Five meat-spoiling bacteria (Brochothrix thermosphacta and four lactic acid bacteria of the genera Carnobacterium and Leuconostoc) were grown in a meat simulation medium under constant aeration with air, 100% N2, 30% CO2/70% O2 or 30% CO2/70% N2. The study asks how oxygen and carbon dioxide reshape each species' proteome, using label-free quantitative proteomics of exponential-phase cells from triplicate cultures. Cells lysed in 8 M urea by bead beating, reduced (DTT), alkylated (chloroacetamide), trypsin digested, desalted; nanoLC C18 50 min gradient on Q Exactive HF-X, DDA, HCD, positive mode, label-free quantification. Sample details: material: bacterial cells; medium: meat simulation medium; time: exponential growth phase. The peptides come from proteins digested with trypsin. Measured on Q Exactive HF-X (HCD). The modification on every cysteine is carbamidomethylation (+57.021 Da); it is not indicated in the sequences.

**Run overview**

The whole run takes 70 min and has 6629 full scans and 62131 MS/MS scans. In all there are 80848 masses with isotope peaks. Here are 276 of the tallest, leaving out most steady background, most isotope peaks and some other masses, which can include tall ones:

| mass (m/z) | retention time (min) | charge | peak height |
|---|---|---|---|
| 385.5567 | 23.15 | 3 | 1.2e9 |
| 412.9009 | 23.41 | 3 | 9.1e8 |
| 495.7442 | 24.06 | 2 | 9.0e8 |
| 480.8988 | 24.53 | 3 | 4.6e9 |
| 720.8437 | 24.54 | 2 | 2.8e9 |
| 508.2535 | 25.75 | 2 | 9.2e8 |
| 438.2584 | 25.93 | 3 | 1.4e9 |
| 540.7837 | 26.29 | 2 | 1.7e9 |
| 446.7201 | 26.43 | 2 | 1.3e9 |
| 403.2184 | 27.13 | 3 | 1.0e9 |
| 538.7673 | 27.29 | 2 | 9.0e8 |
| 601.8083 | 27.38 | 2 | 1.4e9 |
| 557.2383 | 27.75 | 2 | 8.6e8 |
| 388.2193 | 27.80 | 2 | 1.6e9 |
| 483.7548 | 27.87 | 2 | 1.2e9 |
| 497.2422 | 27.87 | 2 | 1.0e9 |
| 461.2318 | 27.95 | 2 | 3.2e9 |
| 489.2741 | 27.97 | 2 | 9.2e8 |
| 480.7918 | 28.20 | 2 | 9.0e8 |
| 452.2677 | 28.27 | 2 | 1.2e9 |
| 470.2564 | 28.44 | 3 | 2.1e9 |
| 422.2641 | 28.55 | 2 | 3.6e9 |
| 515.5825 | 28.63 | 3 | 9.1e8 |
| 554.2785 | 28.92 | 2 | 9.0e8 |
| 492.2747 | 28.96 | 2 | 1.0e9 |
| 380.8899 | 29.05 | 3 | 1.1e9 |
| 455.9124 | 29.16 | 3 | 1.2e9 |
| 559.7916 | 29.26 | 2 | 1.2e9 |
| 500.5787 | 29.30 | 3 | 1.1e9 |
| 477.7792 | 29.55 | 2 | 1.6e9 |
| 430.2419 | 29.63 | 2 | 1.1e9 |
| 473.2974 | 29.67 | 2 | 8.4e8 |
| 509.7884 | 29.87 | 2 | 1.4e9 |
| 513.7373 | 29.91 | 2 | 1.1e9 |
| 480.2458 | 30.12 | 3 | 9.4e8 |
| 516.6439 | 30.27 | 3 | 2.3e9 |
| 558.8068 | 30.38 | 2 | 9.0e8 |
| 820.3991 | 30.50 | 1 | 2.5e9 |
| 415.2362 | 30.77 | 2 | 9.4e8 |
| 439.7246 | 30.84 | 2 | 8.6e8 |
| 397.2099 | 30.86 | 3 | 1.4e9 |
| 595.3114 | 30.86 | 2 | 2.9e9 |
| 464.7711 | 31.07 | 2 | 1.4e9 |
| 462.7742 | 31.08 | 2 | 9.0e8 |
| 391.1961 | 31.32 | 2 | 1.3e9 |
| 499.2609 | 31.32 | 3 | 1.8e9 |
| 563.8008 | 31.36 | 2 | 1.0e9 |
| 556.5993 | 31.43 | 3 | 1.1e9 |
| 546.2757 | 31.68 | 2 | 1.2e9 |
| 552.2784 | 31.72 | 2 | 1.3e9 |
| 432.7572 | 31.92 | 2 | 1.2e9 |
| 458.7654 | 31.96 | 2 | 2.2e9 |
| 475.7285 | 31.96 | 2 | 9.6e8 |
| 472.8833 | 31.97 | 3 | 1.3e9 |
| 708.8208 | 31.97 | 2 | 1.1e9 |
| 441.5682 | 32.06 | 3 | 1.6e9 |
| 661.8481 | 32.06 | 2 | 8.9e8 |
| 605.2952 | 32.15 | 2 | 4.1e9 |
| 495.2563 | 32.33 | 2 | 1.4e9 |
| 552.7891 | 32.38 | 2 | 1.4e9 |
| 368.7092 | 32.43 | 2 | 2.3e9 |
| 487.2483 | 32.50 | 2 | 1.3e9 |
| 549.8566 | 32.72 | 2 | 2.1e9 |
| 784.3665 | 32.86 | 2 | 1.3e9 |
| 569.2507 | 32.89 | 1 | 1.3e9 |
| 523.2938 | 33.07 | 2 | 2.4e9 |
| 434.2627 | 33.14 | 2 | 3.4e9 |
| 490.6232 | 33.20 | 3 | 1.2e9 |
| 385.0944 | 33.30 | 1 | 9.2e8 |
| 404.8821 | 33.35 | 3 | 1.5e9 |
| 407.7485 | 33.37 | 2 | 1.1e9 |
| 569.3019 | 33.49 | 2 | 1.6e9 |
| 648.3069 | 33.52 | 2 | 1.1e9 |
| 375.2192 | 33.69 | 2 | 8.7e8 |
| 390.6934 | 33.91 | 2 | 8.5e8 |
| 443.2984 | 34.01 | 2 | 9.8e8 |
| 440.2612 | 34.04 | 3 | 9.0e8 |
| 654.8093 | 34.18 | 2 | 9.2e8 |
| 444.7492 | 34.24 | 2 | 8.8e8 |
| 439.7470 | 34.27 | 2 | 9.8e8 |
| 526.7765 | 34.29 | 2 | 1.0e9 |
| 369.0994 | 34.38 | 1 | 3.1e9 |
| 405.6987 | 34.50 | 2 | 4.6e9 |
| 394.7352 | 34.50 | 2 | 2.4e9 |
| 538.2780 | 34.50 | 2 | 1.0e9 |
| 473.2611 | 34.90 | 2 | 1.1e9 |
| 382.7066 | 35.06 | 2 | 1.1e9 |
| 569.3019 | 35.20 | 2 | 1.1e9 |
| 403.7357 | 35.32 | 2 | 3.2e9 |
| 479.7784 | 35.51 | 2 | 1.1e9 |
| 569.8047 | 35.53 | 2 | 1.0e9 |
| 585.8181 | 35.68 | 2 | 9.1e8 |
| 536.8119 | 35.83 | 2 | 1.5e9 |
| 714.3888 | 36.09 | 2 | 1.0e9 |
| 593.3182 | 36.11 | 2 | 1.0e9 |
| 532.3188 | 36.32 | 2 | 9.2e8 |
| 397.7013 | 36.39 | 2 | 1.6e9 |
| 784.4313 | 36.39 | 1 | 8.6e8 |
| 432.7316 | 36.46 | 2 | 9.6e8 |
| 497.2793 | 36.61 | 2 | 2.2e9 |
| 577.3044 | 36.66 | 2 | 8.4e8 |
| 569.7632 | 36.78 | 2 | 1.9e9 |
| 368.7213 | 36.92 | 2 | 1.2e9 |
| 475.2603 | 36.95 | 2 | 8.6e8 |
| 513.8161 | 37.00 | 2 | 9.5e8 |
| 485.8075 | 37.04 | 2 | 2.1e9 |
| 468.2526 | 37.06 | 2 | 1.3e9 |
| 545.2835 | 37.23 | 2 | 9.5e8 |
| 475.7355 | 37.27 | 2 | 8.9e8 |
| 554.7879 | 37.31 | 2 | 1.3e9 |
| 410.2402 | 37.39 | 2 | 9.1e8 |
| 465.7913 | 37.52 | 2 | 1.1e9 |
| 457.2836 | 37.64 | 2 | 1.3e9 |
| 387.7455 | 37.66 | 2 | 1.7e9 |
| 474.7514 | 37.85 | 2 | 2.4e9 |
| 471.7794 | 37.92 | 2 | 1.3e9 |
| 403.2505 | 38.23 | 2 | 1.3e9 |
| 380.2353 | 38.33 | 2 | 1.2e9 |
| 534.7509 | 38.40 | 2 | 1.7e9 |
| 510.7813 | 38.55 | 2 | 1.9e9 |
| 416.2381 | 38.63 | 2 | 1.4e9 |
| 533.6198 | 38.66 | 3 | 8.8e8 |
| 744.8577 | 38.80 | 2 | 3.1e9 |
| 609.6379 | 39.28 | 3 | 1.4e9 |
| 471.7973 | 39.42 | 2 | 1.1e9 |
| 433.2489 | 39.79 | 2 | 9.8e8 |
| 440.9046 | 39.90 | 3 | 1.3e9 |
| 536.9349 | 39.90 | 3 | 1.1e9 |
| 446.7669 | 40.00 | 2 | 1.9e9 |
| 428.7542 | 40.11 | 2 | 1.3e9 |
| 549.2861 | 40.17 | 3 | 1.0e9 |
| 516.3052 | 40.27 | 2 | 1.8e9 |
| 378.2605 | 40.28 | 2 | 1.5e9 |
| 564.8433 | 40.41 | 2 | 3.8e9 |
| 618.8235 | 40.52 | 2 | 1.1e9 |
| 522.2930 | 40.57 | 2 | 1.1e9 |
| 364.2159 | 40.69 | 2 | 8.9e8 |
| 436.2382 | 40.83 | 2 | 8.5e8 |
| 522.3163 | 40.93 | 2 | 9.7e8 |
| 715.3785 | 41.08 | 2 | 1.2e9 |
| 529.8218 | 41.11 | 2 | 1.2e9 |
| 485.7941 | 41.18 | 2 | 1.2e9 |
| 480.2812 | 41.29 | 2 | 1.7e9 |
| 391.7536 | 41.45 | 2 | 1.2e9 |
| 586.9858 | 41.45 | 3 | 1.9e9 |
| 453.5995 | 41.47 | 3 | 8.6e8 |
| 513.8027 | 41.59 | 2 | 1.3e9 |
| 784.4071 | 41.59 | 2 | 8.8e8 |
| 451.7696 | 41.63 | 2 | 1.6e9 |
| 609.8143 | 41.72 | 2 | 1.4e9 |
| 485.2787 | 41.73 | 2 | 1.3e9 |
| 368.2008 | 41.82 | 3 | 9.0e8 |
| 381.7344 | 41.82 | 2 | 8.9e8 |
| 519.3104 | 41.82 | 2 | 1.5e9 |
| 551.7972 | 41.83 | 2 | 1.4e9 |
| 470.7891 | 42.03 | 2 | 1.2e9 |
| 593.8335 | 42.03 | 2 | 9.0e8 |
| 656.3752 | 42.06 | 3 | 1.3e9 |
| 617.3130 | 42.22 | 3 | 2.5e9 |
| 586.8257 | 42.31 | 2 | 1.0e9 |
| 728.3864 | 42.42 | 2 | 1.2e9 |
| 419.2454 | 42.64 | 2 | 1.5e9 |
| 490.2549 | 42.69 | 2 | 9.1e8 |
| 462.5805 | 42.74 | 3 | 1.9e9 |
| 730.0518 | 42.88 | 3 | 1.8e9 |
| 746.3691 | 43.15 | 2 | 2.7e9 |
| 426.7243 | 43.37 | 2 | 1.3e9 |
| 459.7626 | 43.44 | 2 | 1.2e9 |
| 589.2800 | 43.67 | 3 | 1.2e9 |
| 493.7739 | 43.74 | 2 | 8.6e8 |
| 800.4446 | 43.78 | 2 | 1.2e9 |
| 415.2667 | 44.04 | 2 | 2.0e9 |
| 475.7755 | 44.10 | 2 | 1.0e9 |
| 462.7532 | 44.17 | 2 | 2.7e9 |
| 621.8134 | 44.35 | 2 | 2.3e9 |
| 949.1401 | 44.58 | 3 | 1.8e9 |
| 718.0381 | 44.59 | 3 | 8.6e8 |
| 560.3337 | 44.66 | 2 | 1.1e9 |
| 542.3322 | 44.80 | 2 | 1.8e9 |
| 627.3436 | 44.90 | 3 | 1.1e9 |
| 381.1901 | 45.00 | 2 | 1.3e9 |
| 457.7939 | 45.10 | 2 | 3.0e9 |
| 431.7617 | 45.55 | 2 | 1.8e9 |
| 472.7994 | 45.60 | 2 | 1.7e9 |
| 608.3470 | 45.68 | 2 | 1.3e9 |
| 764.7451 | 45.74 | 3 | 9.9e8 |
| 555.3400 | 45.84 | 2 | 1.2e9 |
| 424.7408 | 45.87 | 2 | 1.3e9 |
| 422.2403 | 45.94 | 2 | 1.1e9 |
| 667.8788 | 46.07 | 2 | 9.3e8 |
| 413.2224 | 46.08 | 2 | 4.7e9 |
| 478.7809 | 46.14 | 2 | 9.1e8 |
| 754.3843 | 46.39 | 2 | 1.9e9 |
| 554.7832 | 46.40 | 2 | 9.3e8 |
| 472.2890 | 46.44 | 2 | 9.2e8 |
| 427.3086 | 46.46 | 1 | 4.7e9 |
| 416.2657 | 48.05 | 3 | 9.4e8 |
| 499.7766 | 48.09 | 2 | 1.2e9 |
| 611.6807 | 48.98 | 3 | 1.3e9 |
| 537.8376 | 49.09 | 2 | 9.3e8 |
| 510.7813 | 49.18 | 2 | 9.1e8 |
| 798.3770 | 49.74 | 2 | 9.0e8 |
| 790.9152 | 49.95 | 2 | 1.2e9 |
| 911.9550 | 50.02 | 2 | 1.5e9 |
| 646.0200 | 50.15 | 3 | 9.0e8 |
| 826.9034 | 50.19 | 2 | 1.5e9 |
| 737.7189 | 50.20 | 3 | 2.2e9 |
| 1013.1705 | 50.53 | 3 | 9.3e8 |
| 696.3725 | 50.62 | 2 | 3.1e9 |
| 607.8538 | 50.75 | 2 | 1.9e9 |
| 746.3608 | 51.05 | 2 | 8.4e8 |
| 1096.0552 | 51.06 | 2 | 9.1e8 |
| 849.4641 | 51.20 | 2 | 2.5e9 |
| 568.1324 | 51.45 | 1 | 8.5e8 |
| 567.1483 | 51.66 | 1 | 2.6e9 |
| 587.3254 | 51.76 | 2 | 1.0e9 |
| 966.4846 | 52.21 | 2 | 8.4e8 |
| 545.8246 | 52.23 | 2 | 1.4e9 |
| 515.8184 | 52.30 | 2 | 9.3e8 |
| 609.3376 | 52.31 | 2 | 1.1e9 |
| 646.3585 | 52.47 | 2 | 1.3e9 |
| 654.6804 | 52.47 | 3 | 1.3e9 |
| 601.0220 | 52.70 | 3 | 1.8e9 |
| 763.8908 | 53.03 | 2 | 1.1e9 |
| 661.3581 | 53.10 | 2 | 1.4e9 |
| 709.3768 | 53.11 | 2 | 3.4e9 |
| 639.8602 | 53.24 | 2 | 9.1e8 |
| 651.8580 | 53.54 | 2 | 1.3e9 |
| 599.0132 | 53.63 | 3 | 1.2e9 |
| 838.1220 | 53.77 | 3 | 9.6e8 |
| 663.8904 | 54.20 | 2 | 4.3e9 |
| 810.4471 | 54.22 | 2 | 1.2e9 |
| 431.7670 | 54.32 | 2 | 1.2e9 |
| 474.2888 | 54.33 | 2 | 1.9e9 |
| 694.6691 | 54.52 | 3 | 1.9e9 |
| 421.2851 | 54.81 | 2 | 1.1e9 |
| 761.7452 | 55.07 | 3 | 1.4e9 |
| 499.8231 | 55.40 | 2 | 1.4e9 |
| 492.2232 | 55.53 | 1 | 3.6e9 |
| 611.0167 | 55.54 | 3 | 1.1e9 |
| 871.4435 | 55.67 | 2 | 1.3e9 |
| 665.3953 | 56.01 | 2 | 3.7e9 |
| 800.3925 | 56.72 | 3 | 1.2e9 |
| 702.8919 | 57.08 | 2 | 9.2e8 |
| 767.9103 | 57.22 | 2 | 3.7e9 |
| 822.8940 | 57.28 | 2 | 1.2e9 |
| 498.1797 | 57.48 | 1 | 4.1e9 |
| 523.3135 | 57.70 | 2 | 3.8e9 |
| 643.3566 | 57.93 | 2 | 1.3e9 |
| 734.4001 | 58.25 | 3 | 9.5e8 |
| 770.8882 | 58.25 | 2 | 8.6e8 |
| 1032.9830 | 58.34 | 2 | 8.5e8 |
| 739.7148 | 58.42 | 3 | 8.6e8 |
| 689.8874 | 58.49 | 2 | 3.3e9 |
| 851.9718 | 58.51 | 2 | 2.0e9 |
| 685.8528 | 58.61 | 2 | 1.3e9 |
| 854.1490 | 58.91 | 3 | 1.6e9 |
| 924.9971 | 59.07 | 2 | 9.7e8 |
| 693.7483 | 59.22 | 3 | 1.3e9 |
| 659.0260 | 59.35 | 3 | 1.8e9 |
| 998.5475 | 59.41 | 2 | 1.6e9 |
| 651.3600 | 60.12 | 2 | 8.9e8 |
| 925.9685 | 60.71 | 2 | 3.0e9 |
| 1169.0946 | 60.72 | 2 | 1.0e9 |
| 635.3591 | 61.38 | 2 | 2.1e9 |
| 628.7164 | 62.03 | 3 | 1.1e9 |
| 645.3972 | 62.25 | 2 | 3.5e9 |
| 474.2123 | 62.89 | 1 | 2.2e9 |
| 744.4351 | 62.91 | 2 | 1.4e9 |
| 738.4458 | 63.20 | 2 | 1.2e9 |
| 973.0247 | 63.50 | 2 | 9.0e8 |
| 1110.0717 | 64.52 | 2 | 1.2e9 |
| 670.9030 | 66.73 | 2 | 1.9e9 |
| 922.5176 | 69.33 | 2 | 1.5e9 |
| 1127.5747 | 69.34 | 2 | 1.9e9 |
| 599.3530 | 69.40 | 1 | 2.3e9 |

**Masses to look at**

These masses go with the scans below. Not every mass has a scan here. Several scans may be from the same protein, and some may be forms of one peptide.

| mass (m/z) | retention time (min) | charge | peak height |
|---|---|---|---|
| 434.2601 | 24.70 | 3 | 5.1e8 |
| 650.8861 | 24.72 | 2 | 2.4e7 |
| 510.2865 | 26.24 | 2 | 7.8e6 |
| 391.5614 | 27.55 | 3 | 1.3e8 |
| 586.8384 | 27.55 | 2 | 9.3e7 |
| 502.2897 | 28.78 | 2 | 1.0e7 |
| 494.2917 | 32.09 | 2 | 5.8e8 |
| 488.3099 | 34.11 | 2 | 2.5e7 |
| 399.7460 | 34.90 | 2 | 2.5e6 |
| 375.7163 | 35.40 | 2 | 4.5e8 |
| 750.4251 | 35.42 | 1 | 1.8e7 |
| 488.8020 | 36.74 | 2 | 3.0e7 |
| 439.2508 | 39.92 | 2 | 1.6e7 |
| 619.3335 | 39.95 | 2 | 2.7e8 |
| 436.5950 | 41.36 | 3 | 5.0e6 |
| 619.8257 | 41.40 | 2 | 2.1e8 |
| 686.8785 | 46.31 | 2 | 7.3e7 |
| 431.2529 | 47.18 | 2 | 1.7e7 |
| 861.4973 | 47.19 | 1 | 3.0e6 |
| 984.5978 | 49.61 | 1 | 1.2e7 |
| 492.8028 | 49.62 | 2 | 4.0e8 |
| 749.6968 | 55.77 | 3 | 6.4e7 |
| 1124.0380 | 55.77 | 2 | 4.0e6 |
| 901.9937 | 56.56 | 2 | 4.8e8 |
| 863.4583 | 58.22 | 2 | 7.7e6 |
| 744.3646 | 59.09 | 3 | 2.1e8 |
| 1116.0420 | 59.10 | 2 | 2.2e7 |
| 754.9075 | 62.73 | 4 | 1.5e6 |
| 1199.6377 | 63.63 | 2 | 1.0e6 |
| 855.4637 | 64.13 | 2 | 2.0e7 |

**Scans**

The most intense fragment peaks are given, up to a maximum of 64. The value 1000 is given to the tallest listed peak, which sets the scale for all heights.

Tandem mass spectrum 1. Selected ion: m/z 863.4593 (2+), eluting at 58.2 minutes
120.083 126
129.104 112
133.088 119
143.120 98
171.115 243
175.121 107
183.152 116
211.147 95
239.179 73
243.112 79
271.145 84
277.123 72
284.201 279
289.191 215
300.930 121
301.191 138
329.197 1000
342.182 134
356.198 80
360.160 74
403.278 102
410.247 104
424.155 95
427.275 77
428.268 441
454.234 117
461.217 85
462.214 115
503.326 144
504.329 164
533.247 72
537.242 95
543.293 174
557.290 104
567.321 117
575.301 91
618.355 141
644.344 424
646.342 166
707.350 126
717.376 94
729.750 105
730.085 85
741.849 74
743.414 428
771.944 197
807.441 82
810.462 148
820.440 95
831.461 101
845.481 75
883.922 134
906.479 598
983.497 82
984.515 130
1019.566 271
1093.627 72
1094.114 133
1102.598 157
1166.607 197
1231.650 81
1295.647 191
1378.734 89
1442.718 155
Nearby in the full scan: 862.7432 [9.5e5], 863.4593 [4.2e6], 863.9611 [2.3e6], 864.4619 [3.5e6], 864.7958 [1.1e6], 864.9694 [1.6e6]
First choice: VAIFEM(+15.99)LYVTDVPGR, 0.99
Peak annotations:
329.197	y3
906.479	y8
428.268	y4
743.414	y7
644.344	y6
284.201	b3
1019.566	y9
171.115	b2
1166.607	y10
1295.647	y11
543.293	y5
1102.598	y10-64
1442.718	y12
120.083	F immonium
707.350	b6
175.121	y1
831.461	prec-64(2+)
143.120	a2
537.242	int IFEM(+15.99)
820.440	b7
983.497	b8
1231.650	y11-64
277.123	int FE

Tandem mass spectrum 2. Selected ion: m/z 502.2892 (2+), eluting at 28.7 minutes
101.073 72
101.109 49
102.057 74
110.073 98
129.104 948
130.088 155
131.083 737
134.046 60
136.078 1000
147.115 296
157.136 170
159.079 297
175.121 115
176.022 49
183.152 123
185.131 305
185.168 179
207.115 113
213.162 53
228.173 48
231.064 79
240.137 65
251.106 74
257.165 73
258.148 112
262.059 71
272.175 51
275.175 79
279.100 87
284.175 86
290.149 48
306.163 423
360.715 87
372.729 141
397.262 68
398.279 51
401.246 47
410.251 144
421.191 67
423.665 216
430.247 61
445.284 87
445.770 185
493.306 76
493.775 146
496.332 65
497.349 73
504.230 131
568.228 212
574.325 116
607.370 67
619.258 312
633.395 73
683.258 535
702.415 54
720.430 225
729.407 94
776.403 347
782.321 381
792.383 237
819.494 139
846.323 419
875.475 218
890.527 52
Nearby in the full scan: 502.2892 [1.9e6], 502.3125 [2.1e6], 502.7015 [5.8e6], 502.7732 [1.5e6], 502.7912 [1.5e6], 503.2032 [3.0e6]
First choice: KVW(+15.99)EGIQK, 0.90
Peak annotations:
129.104	y1-18
776.403	y6
147.115	y1
875.475	y7
130.088	y1-17
493.775	prec-17(2+)
574.325	y5
258.148	y2-17
729.407	b6
445.284	y4
275.175	y2
102.057	E immonium
257.165	y2-18
101.073	Q immonium
430.247	b3
101.109	a1
228.173	b2

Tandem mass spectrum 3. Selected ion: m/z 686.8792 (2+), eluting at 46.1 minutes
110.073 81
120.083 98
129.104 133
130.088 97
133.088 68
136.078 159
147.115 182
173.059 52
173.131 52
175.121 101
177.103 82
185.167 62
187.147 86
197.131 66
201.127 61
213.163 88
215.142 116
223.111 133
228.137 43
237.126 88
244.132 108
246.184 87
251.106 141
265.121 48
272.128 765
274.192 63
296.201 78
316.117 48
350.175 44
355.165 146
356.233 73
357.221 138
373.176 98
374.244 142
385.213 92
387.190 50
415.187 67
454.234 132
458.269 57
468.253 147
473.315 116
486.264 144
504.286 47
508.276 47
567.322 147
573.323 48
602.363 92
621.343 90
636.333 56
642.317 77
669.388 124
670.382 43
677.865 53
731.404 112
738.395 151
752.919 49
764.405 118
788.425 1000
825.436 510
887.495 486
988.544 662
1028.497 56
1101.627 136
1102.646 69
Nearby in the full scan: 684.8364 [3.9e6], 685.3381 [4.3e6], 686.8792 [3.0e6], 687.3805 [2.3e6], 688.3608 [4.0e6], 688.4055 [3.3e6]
First choice: GDVLTVGEEVQVK, 0.99
Peak annotations:
788.425	y7
272.128	b3
988.544	y9
887.495	y8
147.115	y1
567.322	b6-18
468.253	b5-18
486.264	b5
374.244	y3
357.221	y3-17
1101.627	y10
129.104	y1-18
215.142	int LT
473.315	y4
731.404	y6
244.132	a3
130.088	y1-17
385.213	b4
602.363	y5
213.163	int VL
246.184	y2
187.147	int LT-28
356.233	y3-18
415.187	int VGEE
197.131	int LT-18
185.167	int VL-28
201.127	int TV
458.269	a5
677.865	prec-18(2+)
173.059	b2
173.131	int TV-28
387.190	int TVGE
316.117	int GEE
228.137	int VQ

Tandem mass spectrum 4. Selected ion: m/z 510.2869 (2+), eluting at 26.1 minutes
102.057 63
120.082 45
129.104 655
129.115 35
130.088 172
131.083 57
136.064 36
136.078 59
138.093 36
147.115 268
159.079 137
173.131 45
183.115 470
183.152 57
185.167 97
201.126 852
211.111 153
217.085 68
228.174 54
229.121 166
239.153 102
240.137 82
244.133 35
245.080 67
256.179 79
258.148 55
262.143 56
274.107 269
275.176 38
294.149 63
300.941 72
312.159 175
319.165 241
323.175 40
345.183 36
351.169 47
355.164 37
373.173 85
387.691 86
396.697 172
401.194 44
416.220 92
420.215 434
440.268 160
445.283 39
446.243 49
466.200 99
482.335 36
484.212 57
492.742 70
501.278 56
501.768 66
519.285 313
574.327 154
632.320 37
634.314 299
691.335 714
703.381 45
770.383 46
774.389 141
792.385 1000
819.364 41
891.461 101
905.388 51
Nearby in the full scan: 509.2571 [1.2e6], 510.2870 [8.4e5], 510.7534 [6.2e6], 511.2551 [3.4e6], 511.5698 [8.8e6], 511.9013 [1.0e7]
Against scan 2, this peptide measures about 16.00 Da heavier. Recurring here: that scan's b2, y1, y2, y4 and y5. Moved by the same mass: scan 2's b3 to 446.243, y6 to 792.385, y7 to 891.461.
First choice: KVW(+31.99)EGIQK, 0.90
Peak annotations:
792.385	y6
129.104	y1-18
147.115	y1
396.697	y6(2+)
130.088	y1-17
574.327	y5
774.389	y6-18
891.461	y7
387.691	y6-18(2+)
501.768	prec-17(2+)
102.057	E immonium
501.278	prec-18(2+)
258.148	y2-17
228.174	b2
446.243	b3
445.283	y4
275.176	y2
632.320	b5

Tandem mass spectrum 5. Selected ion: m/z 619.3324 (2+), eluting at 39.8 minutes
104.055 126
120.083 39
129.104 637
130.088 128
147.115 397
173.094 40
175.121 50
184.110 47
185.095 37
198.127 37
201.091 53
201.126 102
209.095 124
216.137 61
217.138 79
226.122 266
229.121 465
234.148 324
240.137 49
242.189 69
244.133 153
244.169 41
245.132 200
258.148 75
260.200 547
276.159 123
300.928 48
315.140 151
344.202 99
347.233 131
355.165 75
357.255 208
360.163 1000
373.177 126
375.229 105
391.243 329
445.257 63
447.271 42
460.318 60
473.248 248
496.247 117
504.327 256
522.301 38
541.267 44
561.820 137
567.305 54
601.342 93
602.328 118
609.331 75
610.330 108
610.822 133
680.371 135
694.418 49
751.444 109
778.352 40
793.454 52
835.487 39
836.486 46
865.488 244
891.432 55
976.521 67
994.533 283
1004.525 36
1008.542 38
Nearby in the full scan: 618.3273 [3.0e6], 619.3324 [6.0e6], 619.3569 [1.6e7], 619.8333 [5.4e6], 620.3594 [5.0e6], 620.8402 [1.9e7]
First choice: DKENGSFLLSK, 0.99
Peak annotations:
129.104	y1-18
147.115	y1
234.148	y2
994.533	y9
226.122	b2-18
865.488	y8
244.133	b2
561.820	y10(2+)
610.822	prec-17(2+)
347.233	y3
130.088	y1-17
373.177	b3
751.444	y7
610.330	prec-18(2+)
355.165	b3-18
976.521	y9-18
216.137	a2
460.318	y4
891.432	b8
694.418	y6
778.352	b7
120.083	F immonium
1004.525	b9

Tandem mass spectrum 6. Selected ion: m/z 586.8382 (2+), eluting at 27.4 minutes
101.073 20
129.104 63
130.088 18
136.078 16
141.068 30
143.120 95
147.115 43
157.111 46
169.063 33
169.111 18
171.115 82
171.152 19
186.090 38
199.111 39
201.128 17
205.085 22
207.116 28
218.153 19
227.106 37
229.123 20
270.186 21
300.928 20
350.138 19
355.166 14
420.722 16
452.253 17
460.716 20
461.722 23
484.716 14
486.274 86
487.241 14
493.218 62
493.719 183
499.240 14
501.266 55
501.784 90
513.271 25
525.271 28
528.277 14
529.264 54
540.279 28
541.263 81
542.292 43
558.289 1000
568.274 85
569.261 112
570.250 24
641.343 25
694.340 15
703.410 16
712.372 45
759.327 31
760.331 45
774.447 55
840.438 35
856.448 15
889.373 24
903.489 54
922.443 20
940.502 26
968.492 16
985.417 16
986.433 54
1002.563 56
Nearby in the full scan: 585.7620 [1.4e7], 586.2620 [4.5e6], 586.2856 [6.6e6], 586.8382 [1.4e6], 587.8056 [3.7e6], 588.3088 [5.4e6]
First choice: AVVEAEKEVAK, 0.99
Peak annotations:
143.120	a2
501.784	y9(2+)
171.115	b2
129.104	y1-18
1002.563	y9
774.447	y7
903.489	y8
147.115	y1
270.186	b3
218.153	y2
130.088	y1-17
201.128	y2-17
452.253	b5-18
703.410	y6
856.448	b8

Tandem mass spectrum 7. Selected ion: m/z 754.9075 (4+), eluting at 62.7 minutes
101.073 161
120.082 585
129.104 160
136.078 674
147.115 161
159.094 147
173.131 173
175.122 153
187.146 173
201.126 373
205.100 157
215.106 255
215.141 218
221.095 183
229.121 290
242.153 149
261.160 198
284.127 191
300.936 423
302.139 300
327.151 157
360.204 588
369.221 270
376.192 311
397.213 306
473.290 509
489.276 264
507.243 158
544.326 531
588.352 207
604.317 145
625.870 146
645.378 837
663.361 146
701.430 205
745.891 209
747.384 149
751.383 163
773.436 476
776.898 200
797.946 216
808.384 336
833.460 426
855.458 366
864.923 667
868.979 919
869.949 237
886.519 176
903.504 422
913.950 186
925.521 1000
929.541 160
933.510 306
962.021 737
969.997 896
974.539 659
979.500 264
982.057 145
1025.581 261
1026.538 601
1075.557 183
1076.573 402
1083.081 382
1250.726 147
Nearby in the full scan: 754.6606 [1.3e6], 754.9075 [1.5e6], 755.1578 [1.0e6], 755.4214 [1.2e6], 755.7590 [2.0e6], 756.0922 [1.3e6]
First choice: LTNFGAFIDLGGVDGLVHISQISYNHVK picked at isotope +2, 0.90
Peak annotations:
962.021	y18(2+)
136.078	Y immonium
120.082	F immonium
855.458	y15(2+)
376.192	int FID
933.510	y17(2+)
489.276	int FIDL
979.500	b9
215.141	b2
797.946	y14(2+)
1075.557	y9
187.146	a2
751.383	b7
101.073	Q immonium
147.115	y1
129.104	y1-18
747.384	y6
663.361	y11(2+)
604.317	b6

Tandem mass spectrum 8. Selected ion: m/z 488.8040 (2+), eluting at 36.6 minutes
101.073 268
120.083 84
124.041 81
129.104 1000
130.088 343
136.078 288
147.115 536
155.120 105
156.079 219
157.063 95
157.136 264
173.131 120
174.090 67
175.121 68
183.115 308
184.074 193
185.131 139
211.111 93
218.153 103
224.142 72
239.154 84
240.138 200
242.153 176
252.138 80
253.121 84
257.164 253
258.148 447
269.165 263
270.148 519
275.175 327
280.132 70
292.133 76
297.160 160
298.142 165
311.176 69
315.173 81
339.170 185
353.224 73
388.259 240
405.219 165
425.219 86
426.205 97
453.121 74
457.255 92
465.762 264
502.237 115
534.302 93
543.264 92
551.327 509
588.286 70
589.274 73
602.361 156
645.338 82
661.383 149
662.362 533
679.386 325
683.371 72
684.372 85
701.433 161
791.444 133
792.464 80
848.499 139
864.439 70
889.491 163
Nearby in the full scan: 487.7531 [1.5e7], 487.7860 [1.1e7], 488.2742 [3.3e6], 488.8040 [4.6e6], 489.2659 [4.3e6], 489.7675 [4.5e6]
First choice: KFVN(+0.98)GVLAK, 0.80 or EKFIAIGAK, 0.05
Peak annotations for the leading candidate:
129.104	y1-18
147.115	y1
130.088	y1-17
701.433	y7
602.361	y6
848.499	y8
218.153	y2
120.083	F immonium
315.173	b6-17(2+)

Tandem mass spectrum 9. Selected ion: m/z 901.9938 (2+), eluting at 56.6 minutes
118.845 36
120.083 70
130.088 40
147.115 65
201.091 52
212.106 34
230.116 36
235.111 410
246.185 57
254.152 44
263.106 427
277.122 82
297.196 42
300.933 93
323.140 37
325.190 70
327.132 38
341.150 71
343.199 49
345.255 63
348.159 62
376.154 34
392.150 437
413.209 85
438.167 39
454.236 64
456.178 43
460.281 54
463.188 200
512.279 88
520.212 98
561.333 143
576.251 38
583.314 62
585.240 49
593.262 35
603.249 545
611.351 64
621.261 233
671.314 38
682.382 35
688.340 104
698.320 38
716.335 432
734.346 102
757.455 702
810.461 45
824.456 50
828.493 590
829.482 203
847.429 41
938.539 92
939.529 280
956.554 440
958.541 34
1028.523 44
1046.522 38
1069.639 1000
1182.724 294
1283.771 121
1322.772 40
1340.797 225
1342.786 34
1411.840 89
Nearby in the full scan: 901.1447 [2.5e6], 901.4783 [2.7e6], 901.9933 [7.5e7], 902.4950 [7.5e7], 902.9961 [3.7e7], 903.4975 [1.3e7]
First choice: DFEAGTIIQAPVTDVVK, 0.99
Peak annotations:
1069.639	y10
757.455	y7
828.493	y8
603.249	b6-18
956.554	y9
392.150	b3
716.335	b7-18
263.106	b2
235.111	a2
1182.724	y11
939.529	y9-17
621.261	b6
1340.797	y13
463.188	b4
561.333	y5
1283.771	y12
734.346	b7
520.212	b5
938.539	y9-18
1411.840	y14
512.279	int PVTDV
413.209	int PVTD
277.122	int FE
120.083	F immonium
147.115	y1
611.351	int PVTDVV
345.255	y3
348.159	int FEA
246.185	y2
460.281	y4
201.091	int EA
343.199	int AGTI
1028.523	b10-18
847.429	b8
130.088	y1-17
1046.522	b10
230.116	int AGT
593.262	a6
212.106	int AGT-18

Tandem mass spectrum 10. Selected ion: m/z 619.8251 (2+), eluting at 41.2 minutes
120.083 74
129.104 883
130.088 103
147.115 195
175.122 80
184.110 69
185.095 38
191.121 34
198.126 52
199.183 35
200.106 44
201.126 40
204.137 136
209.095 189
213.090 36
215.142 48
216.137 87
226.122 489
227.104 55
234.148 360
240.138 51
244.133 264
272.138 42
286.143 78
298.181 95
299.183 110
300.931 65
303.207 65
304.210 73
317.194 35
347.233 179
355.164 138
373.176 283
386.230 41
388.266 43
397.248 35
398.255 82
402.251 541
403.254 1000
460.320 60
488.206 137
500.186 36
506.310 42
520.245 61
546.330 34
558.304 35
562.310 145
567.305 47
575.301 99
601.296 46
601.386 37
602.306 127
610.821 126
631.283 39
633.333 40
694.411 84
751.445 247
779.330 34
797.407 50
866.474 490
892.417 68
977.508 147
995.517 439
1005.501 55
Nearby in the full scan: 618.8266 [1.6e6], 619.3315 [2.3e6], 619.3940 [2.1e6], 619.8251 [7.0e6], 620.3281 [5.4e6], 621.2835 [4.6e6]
Against scan 5, the neutral mass is about 0.99 Da heavier. The peaks in common include scan 5's b2, b3, y1, y2, y3, y4 and y7. Moved by the same mass: that scan's b7 to 779.330, b8 to 892.417, b9 to 1005.501, y8 to 866.474, y9 to 995.517.
First choice: DKEN(+0.98)GSFLLSK, 0.99
Peak annotations:
129.104	y1-18
866.474	y8
226.122	b2-18
995.517	y9
234.148	y2
373.176	b3
244.133	b2
751.445	y7
147.115	y1
347.233	y3
977.508	y9-18
562.310	y10(2+)
355.164	b3-18
488.206	b4
610.821	prec-18(2+)
130.088	y1-17
216.137	a2
120.083	F immonium
892.417	b8
460.320	y4
227.104	b2-17
1005.501	b9
201.126	int LS
779.330	b7

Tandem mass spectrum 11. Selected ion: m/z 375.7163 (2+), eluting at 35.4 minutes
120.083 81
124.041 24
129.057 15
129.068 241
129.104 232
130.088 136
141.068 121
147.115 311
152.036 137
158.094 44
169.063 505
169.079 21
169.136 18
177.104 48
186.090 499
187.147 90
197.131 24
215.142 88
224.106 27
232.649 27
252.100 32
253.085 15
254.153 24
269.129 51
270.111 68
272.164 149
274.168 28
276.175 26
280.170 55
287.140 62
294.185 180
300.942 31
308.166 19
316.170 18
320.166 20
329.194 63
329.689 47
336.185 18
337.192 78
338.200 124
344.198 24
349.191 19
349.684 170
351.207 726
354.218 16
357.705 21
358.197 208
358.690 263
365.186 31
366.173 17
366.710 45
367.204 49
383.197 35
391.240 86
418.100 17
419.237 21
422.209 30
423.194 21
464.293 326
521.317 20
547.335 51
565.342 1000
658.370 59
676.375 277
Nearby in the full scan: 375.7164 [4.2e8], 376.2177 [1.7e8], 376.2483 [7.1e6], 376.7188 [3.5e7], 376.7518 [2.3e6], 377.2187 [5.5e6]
First choice: GQTLGFK, 0.98
Peak annotations:
565.342	y5
351.207	y3
169.063	b2-17
186.090	b2
464.293	y4
147.115	y1
676.375	y6-17
129.104	y1-18
294.185	y2
272.164	int TLG
130.088	y1-17
338.200	y6-18(2+)
187.147	int TL-28
215.142	int TL
120.083	F immonium
270.111	b3-17
287.140	b3
269.129	b3-18
547.335	y5-18
367.204	prec-17(2+)
366.710	prec-18(2+)
158.094	a2
383.197	b4-17
274.168	y5-18(2+)
232.649	y4(2+)
276.175	y2-18
197.131	int TL-18
254.153	int TLG-18
419.237	int TLGF

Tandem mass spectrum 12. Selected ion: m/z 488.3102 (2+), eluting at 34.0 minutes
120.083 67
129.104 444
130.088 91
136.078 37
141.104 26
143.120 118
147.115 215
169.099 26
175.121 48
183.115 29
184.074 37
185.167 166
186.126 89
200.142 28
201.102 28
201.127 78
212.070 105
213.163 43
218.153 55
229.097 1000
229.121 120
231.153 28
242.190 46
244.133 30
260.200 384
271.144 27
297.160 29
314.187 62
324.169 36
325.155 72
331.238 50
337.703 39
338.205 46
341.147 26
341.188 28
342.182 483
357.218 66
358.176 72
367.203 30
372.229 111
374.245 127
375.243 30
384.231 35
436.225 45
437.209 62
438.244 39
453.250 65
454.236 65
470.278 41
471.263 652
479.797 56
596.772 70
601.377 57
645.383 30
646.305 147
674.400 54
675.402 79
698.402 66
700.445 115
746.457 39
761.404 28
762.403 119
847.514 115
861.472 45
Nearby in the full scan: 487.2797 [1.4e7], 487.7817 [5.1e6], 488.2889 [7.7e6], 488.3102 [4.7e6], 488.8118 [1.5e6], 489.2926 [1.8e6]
First choice: KFVNGVLAK, 0.99
Peak annotations:
129.104	y1-18
147.115	y1
847.514	y8
700.445	y7
130.088	y1-17
201.127	y2-17
120.083	F immonium
314.187	b6-18(2+)
601.377	y6
479.797	prec-17(2+)
218.153	y2
331.238	y3
384.231	int NGVL
645.383	b6
375.243	b3
200.142	y2-18
271.144	int VNG

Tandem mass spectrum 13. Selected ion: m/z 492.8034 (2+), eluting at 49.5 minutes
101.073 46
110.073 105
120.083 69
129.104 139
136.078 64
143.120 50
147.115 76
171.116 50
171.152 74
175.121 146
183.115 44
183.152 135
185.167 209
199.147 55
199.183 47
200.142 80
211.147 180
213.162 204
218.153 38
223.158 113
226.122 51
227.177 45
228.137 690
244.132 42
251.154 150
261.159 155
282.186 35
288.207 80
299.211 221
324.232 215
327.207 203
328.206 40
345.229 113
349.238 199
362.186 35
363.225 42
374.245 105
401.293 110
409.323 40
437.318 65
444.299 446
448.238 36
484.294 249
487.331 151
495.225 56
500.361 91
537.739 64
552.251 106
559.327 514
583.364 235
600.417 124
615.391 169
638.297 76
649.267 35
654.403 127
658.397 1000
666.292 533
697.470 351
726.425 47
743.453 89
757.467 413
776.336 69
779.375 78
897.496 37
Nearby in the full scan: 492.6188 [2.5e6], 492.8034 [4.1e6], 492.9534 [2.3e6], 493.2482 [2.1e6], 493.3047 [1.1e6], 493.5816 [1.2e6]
First choice: GGLVVDVGIR, 0.99
Peak annotations:
658.397	y6
228.137	b3
559.327	y5
444.299	y4
757.467	y7
484.294	prec-17(2+)
299.211	a4
327.207	b4
175.121	y1
345.229	y3
200.142	a3
288.207	y2
328.206	y3-17
Further peaks fit a co-eluting peptide: HIEDGNLPLLINK (3+), giving y1 147.115, b2 251.154, y2 261.159, y3 374.245, y4 487.331, b4 495.225, b5 552.251, y5 600.417, b6 666.292, y6 697.470, b7 779.375

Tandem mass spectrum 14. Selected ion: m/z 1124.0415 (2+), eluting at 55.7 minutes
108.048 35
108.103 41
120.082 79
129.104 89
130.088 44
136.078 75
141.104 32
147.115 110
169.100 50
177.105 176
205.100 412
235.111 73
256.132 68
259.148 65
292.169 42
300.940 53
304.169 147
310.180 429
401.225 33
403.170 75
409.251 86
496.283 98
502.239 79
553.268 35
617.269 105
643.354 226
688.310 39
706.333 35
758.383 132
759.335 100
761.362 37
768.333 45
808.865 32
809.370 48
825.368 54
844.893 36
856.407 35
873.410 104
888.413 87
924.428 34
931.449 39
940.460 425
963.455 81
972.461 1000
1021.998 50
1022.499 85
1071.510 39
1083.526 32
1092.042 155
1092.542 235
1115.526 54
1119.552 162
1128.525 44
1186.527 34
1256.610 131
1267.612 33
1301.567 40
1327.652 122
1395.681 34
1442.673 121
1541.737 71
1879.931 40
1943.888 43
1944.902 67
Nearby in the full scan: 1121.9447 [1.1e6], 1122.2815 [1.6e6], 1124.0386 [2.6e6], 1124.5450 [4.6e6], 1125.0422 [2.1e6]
First choice: GFVPASM(+15.99)VDAHFVDDFSVYK, 0.99
Peak annotations:
310.180	y2
205.100	b2
1092.542	prec-64(2+) M+1
643.354	y5
177.105	a2
1119.552	y9
1092.042	prec-64(2+)
304.169	b3
758.383	y6
1256.610	y10
1327.652	y11
1442.673	y12
147.115	y1
617.269	int PASM(+15.99)VD
873.410	y7
496.283	y4
129.104	y1-18
888.413	y15(2+)
409.251	y3
1022.499	y18(2+) M+1
963.455	y17-18(2+)
120.082	F immonium
502.239	int PASM(+15.99)V
403.170	int PASM(+15.99)
136.078	Y immonium
235.111	int FS
1541.737	y13
256.132	int PAS
1115.526	prec-17(2+)
169.100	int PA
1021.998	y18(2+)
130.088	y1-17
1128.525	b11
292.169	y2-18
844.893	y14(2+)
706.333	b7
856.407	y15-64(2+)
401.225	b4
141.104	int PA-28

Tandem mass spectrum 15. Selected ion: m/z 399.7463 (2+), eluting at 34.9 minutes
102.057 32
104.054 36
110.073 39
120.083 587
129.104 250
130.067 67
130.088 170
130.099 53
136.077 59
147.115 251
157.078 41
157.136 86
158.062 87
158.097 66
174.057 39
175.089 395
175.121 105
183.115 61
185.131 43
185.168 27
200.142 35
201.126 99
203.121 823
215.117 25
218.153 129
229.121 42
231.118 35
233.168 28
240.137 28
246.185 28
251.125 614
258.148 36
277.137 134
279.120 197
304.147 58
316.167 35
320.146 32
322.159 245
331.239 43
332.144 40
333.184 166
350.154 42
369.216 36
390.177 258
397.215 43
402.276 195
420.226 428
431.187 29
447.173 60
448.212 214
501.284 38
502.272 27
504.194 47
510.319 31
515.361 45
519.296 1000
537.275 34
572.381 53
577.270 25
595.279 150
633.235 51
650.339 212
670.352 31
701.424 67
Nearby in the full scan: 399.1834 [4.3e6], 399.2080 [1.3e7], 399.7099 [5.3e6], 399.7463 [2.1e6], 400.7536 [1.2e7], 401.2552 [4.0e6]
First choice: no peptide assigned

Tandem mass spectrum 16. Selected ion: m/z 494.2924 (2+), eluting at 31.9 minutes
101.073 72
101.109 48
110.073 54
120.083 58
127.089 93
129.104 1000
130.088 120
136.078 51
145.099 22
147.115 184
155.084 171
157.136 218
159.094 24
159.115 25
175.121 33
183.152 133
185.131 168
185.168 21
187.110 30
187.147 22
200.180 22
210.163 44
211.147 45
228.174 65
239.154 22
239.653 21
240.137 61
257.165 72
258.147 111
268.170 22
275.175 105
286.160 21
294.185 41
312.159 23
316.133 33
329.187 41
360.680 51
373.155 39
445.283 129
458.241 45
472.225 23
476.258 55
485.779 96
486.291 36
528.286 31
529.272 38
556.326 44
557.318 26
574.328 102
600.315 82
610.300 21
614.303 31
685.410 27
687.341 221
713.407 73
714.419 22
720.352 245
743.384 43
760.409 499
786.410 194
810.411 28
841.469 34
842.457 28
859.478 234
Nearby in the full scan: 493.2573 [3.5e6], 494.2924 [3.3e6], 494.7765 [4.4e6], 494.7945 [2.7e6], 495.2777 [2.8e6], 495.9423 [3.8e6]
Against scan 2, this peptide measures about 15.99 Da lighter. Recurring here: scan 2's b2, y1, y2, y4 and y5. Moved by the same mass: that scan's b6 to 713.407, y6 to 760.409, y7 to 859.478.
First choice: KVWEGIQK, 0.99
Peak annotations:
129.104	y1-18
760.409	y6
859.478	y7
147.115	y1
445.283	y4
130.088	y1-17
258.147	y2-17
275.175	y2
574.328	y5
485.779	prec-17(2+)
713.407	b6
257.165	y2-18
101.073	Q immonium
228.174	b2
101.109	a1
211.147	b2-17
210.163	b2-18
743.384	y6-17
373.155	int WEG
841.469	b7
842.457	y7-17
685.410	a6
159.094	W immonium
472.225	int VWEG
200.180	a2

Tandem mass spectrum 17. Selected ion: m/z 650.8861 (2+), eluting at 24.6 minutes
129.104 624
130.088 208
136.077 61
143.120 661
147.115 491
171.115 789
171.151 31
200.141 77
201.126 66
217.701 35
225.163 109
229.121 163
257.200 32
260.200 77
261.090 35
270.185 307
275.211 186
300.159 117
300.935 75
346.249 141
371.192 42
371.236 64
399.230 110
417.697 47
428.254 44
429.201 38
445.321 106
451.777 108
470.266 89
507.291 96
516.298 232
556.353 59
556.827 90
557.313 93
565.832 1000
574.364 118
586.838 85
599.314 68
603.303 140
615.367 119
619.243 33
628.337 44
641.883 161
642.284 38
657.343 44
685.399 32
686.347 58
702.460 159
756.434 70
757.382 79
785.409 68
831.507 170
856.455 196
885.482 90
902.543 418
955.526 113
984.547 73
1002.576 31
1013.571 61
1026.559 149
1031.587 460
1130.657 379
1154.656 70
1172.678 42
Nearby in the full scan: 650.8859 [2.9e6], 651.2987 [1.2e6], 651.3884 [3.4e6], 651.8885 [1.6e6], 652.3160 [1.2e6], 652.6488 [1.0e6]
Against scan 6, this peptide measures about 128.10 Da heavier. The peaks in common include scan 6's b2, b3, b8 and y1. Moved by the same mass: that scan's y2 to 346.249 (y3 here), y6 to 831.507 (y7 here), y7 to 902.543 (y8 here), y8 to 1031.587 (y9 here), y9 to 1130.657 (y10 here).
First choice: AVVEAEKEVAKK, 0.99
Peak annotations:
565.832	y10(2+)
171.115	b2
143.120	a2
129.104	y1-18
147.115	y1
1031.587	y9
902.543	y8
1130.657	y10
270.185	b3
516.298	y9(2+)
130.088	y1-17
856.455	b8
275.211	y2
831.507	y7
229.121	int VE
641.883	prec-18(2+)
702.460	y6
1026.559	b10
346.249	y3
615.367	y11(2+)
574.364	y5
300.159	int VEA
955.526	b9
399.230	b4
451.777	y8(2+)
445.321	y4
507.291	y9-18(2+)
556.827	y10-18(2+)
470.266	b5
200.141	int AK
1154.656	b11
599.314	b6
201.126	int VE-28
371.236	a4
1013.571	y9-18
556.353	y5-18
428.254	int KEVA
429.201	int VEAE
257.200	y2-18

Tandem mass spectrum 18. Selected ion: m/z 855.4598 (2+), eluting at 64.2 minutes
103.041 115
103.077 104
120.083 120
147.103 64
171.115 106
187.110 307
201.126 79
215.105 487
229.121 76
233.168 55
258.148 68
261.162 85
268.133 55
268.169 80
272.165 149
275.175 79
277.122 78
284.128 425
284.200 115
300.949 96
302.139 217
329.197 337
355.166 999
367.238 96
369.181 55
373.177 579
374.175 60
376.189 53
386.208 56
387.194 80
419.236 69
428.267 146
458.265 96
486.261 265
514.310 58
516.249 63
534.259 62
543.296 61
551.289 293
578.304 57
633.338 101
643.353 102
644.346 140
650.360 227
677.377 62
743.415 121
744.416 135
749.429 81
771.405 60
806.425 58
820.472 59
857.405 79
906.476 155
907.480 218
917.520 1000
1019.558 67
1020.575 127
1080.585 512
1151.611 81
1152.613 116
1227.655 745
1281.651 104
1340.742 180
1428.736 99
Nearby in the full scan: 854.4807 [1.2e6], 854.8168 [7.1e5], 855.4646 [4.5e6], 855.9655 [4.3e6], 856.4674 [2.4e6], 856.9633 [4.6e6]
Against scan 1, this peptide measures about 16.00 Da lighter. The peaks in common include scan 1's b3, y3, y4, y5, y6, y7, y8 and y9.
First choice: VAIFEMLYVTDVPGR, 0.90
Peak annotations:
329.197	y3
906.476	y8
428.267	y4
644.346	y6
743.415	y7
120.083	F immonium
284.200	b3
171.115	b2
1019.558	y9
543.296	y5

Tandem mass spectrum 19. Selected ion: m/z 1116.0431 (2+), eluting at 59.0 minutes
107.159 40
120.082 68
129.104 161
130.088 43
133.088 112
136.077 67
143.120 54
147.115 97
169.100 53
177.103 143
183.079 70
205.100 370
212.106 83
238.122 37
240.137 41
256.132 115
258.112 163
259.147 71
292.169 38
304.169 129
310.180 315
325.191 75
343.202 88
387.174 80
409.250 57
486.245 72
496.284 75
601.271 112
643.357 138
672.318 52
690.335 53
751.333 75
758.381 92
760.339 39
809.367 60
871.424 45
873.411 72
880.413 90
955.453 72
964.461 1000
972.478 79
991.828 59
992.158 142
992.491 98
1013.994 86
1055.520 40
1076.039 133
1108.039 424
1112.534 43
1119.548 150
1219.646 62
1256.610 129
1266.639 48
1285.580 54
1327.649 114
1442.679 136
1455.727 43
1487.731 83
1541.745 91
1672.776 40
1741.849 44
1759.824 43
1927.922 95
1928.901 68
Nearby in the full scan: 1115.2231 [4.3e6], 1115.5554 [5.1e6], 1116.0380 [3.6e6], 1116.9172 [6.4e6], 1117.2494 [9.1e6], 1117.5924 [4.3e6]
Against scan 14, the neutral mass is about 16.00 Da lighter. Recurring here: scan 14's y5, y6, y7, y9, y10, y11, y12 and y13. Shifted by that mass, divided by the ion's charge: scan 14's b7 to 690.335, b11 to 1112.534, y15(2+) to 880.413, y18(2+) to 1013.994.
First choice: GFVPASMVDAHFVDDFSVYK, 0.99
Peak annotations:
964.461	y17(2+)
205.100	b2
310.180	y2
129.104	y1-18
1119.548	y9
177.103	a2
643.357	y5
1442.679	y12
304.169	b3
1256.610	y10
256.132	int PAS
1327.649	y11
601.271	int PASMVD
147.115	y1
1927.922	y17
758.381	y6
1541.745	y13
880.413	y15(2+)
1013.994	y18(2+)
387.174	int PASM
972.478	y8
496.284	y4
486.245	int PASMV
873.411	y7
955.453	y8-17
120.082	F immonium
136.077	Y immonium
409.250	y3
690.335	b7
169.100	int PA
1759.824	y15
1112.534	b11
130.088	y1-17
1672.776	y14
292.169	y2-18
238.122	int PAS-18

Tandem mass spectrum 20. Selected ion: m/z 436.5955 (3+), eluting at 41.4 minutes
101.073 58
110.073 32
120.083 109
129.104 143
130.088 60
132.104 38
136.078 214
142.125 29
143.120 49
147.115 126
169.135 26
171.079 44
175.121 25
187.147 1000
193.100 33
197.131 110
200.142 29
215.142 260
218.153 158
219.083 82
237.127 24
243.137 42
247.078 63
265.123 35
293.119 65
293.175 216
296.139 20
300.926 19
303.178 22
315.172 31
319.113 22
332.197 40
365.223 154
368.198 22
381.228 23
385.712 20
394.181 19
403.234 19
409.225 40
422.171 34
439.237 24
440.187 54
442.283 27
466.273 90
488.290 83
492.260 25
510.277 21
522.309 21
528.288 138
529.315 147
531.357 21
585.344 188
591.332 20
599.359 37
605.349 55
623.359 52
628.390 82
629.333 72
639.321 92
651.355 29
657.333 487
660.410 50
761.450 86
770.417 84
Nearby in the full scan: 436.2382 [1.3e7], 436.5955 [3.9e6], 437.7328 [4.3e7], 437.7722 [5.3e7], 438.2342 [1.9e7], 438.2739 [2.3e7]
First choice: none found

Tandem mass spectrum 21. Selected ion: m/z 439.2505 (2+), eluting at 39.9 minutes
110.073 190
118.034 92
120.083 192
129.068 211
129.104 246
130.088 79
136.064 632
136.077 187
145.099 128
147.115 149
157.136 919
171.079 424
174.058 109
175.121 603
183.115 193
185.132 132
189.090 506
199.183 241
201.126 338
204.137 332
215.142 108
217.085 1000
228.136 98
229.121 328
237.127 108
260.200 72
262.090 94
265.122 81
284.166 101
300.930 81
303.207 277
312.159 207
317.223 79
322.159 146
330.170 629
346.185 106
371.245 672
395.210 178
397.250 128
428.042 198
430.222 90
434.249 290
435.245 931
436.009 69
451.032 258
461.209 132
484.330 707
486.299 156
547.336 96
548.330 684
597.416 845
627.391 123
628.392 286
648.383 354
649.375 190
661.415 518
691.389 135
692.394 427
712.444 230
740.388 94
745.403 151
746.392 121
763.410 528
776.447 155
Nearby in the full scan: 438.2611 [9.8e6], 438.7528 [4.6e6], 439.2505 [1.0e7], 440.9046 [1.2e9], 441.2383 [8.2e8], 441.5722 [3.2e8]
First choice: TDLIIM(+15.99)R, 0.99
Peak annotations:
217.085	b2
435.245	y3
597.416	y5-64
484.330	y4-64
548.330	y4
371.245	y3-64
330.170	b3
175.121	y1
661.415	y5
189.090	a2
712.444	y6-64
312.159	b3-18
776.447	y6
322.159	y2
Further peaks fit a co-eluting peptide: IDTIMVGK (2+), giving y1 147.115, y2 204.137, b2 229.121, y3 303.207, y4 434.249, y5 547.336, y6 648.383, y7 763.410

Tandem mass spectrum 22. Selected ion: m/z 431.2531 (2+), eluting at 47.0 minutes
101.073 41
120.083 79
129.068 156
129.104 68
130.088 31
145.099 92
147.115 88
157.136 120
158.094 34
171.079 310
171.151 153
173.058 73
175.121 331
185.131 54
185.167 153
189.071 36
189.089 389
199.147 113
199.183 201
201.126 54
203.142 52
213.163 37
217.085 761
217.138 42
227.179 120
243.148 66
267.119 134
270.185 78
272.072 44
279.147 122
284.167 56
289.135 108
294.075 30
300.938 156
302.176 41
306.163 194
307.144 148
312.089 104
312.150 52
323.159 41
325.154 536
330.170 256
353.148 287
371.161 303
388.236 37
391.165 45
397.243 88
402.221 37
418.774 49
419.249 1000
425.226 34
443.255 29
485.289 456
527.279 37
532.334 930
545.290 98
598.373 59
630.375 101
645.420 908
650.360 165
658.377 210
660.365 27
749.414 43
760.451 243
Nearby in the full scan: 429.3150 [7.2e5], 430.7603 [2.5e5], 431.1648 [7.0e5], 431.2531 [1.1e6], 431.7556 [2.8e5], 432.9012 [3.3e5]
Against scan 21, this peptide measures about 15.99 Da lighter. The peaks in common include scan 21's b2, b3 and y1. Shifted by that mass: that scan's y2 to 306.163, y3 to 419.249, y4 to 532.334, y5 to 645.420, y6 to 760.451.
First choice: TDLIIMR, 0.99
Peak annotations:
419.249	y3
532.334	y4
645.420	y5
217.085	b2
189.089	a2
175.121	y1
330.170	b3
760.451	y6
199.183	int LI-28
306.163	y2
227.179	int LI
289.135	y2-17
302.176	a3
402.221	y3-17
158.094	y1-17
443.255	b4

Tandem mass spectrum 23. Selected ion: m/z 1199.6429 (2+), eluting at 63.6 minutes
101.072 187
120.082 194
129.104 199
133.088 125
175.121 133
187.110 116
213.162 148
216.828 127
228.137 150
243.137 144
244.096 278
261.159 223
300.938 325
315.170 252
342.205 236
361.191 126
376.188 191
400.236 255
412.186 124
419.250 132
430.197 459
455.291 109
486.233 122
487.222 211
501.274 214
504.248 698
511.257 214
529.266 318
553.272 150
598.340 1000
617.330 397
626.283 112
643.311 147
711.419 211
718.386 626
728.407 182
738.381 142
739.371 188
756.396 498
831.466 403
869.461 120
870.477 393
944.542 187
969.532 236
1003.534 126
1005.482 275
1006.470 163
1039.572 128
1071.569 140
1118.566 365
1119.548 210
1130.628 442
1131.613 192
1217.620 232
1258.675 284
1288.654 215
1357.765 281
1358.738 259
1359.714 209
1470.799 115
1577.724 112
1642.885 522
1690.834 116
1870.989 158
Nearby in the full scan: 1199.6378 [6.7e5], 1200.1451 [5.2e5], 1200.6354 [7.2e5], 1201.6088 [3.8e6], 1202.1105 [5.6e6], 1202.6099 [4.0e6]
First choice: SVQDVNIGDIVQGEILTIQDNK, 0.99
Peak annotations:
504.248	y4
718.386	y6
1642.885	y15
756.396	b7
430.197	b4
1130.628	y10
831.466	y7
617.330	y5
529.266	b5
1258.675	y11
1357.765	y12
244.096	int QD
315.170	b3
261.159	y2
501.274	a5
511.257	b5-18
487.222	y4-17
129.104	y1-18
376.188	y3
739.371	b7-17
944.542	y8
101.072	Q immonium
228.137	int VQ
213.162	int IV
643.311	b6
243.137	int EI
738.381	b7-18
412.186	b4-18
486.233	y4-18
187.110	b2
626.283	b6-17

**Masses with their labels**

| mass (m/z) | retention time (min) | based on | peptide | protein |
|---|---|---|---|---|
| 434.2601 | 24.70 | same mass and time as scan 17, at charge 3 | AVVEAEKEVAKK | rpsA |
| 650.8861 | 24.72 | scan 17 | AVVEAEKEVAKK | rpsA |
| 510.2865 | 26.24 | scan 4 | KVW(+31.99)EGIQK | rpsA |
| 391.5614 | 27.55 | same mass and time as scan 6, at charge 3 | AVVEAEKEVAK | rpsA |
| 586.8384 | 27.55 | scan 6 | AVVEAEKEVAK | rpsA |
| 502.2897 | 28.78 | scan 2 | KVW(+15.99)EGIQK | rpsA |
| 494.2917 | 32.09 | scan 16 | KVWEGIQK | rpsA |
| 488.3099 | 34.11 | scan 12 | KFVNGVLAK | nusB |
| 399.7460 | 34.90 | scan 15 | unknown | - |
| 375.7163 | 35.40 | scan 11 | GQTLGFK | rpsA |
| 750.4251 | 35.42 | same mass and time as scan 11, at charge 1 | GQTLGFK | rpsA |
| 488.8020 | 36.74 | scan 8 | KFVN(+0.98)GVLAK (uncertain) | nusB, if the peptide is right |
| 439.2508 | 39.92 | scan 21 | TDLIIM(+15.99)R | nusB |
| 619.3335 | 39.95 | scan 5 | DKENGSFLLSK | rpsA |
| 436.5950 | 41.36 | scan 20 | unknown | - |
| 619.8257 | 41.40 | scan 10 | DKEN(+0.98)GSFLLSK | rpsA |
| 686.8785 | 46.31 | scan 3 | GDVLTVGEEVQVK | rpsA |
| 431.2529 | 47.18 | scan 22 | TDLIIMR | nusB |
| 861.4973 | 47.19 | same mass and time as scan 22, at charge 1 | TDLIIMR | nusB |
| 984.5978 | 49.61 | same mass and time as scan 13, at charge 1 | GGLVVDVGIR | rpsA |
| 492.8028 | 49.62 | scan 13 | GGLVVDVGIR | rpsA |
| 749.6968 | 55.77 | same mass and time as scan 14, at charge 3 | GFVPASM(+15.99)VDAHFVDDFSVYK | rpsA |
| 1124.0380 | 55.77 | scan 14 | GFVPASM(+15.99)VDAHFVDDFSVYK | rpsA |
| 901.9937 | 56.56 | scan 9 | DFEAGTIIQAPVTDVVK | rpsA |
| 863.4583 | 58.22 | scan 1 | VAIFEM(+15.99)LYVTDVPGR | nusB |
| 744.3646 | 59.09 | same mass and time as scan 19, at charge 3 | GFVPASMVDAHFVDDFSVYK | rpsA |
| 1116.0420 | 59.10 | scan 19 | GFVPASMVDAHFVDDFSVYK | rpsA |
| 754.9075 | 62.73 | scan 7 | LTNFGAFIDLGGVDGLVHISQISYNHVK picked at isotope +2 | rpsA |
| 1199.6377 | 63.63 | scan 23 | SVQDVNIGDIVQGEILTIQDNK | rpsA |
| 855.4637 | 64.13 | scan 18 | VAIFEMLYVTDVPGR | nusB |

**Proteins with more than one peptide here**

- Scans 1, 12, 18, 21 and 22: 3 peptides of Transcription antitermination protein NusB (nusB, A0AAW9K3P9). These scans cover residues 87-108 and 128-136 of its 142 residues. Scan 8 may belong here too.
- Scans 2, 3, 4, 5, 6, 7, 9, 10, 11, 13, 14, 16, 17, 19 and 23: 11 peptides of 30S ribosomal protein S1 (rpsA, A0AAW9K3U8). These scans cover residues 17-38, 86-96, 103-164, 181-192, 211-238 and 241-253 of its 402 residues.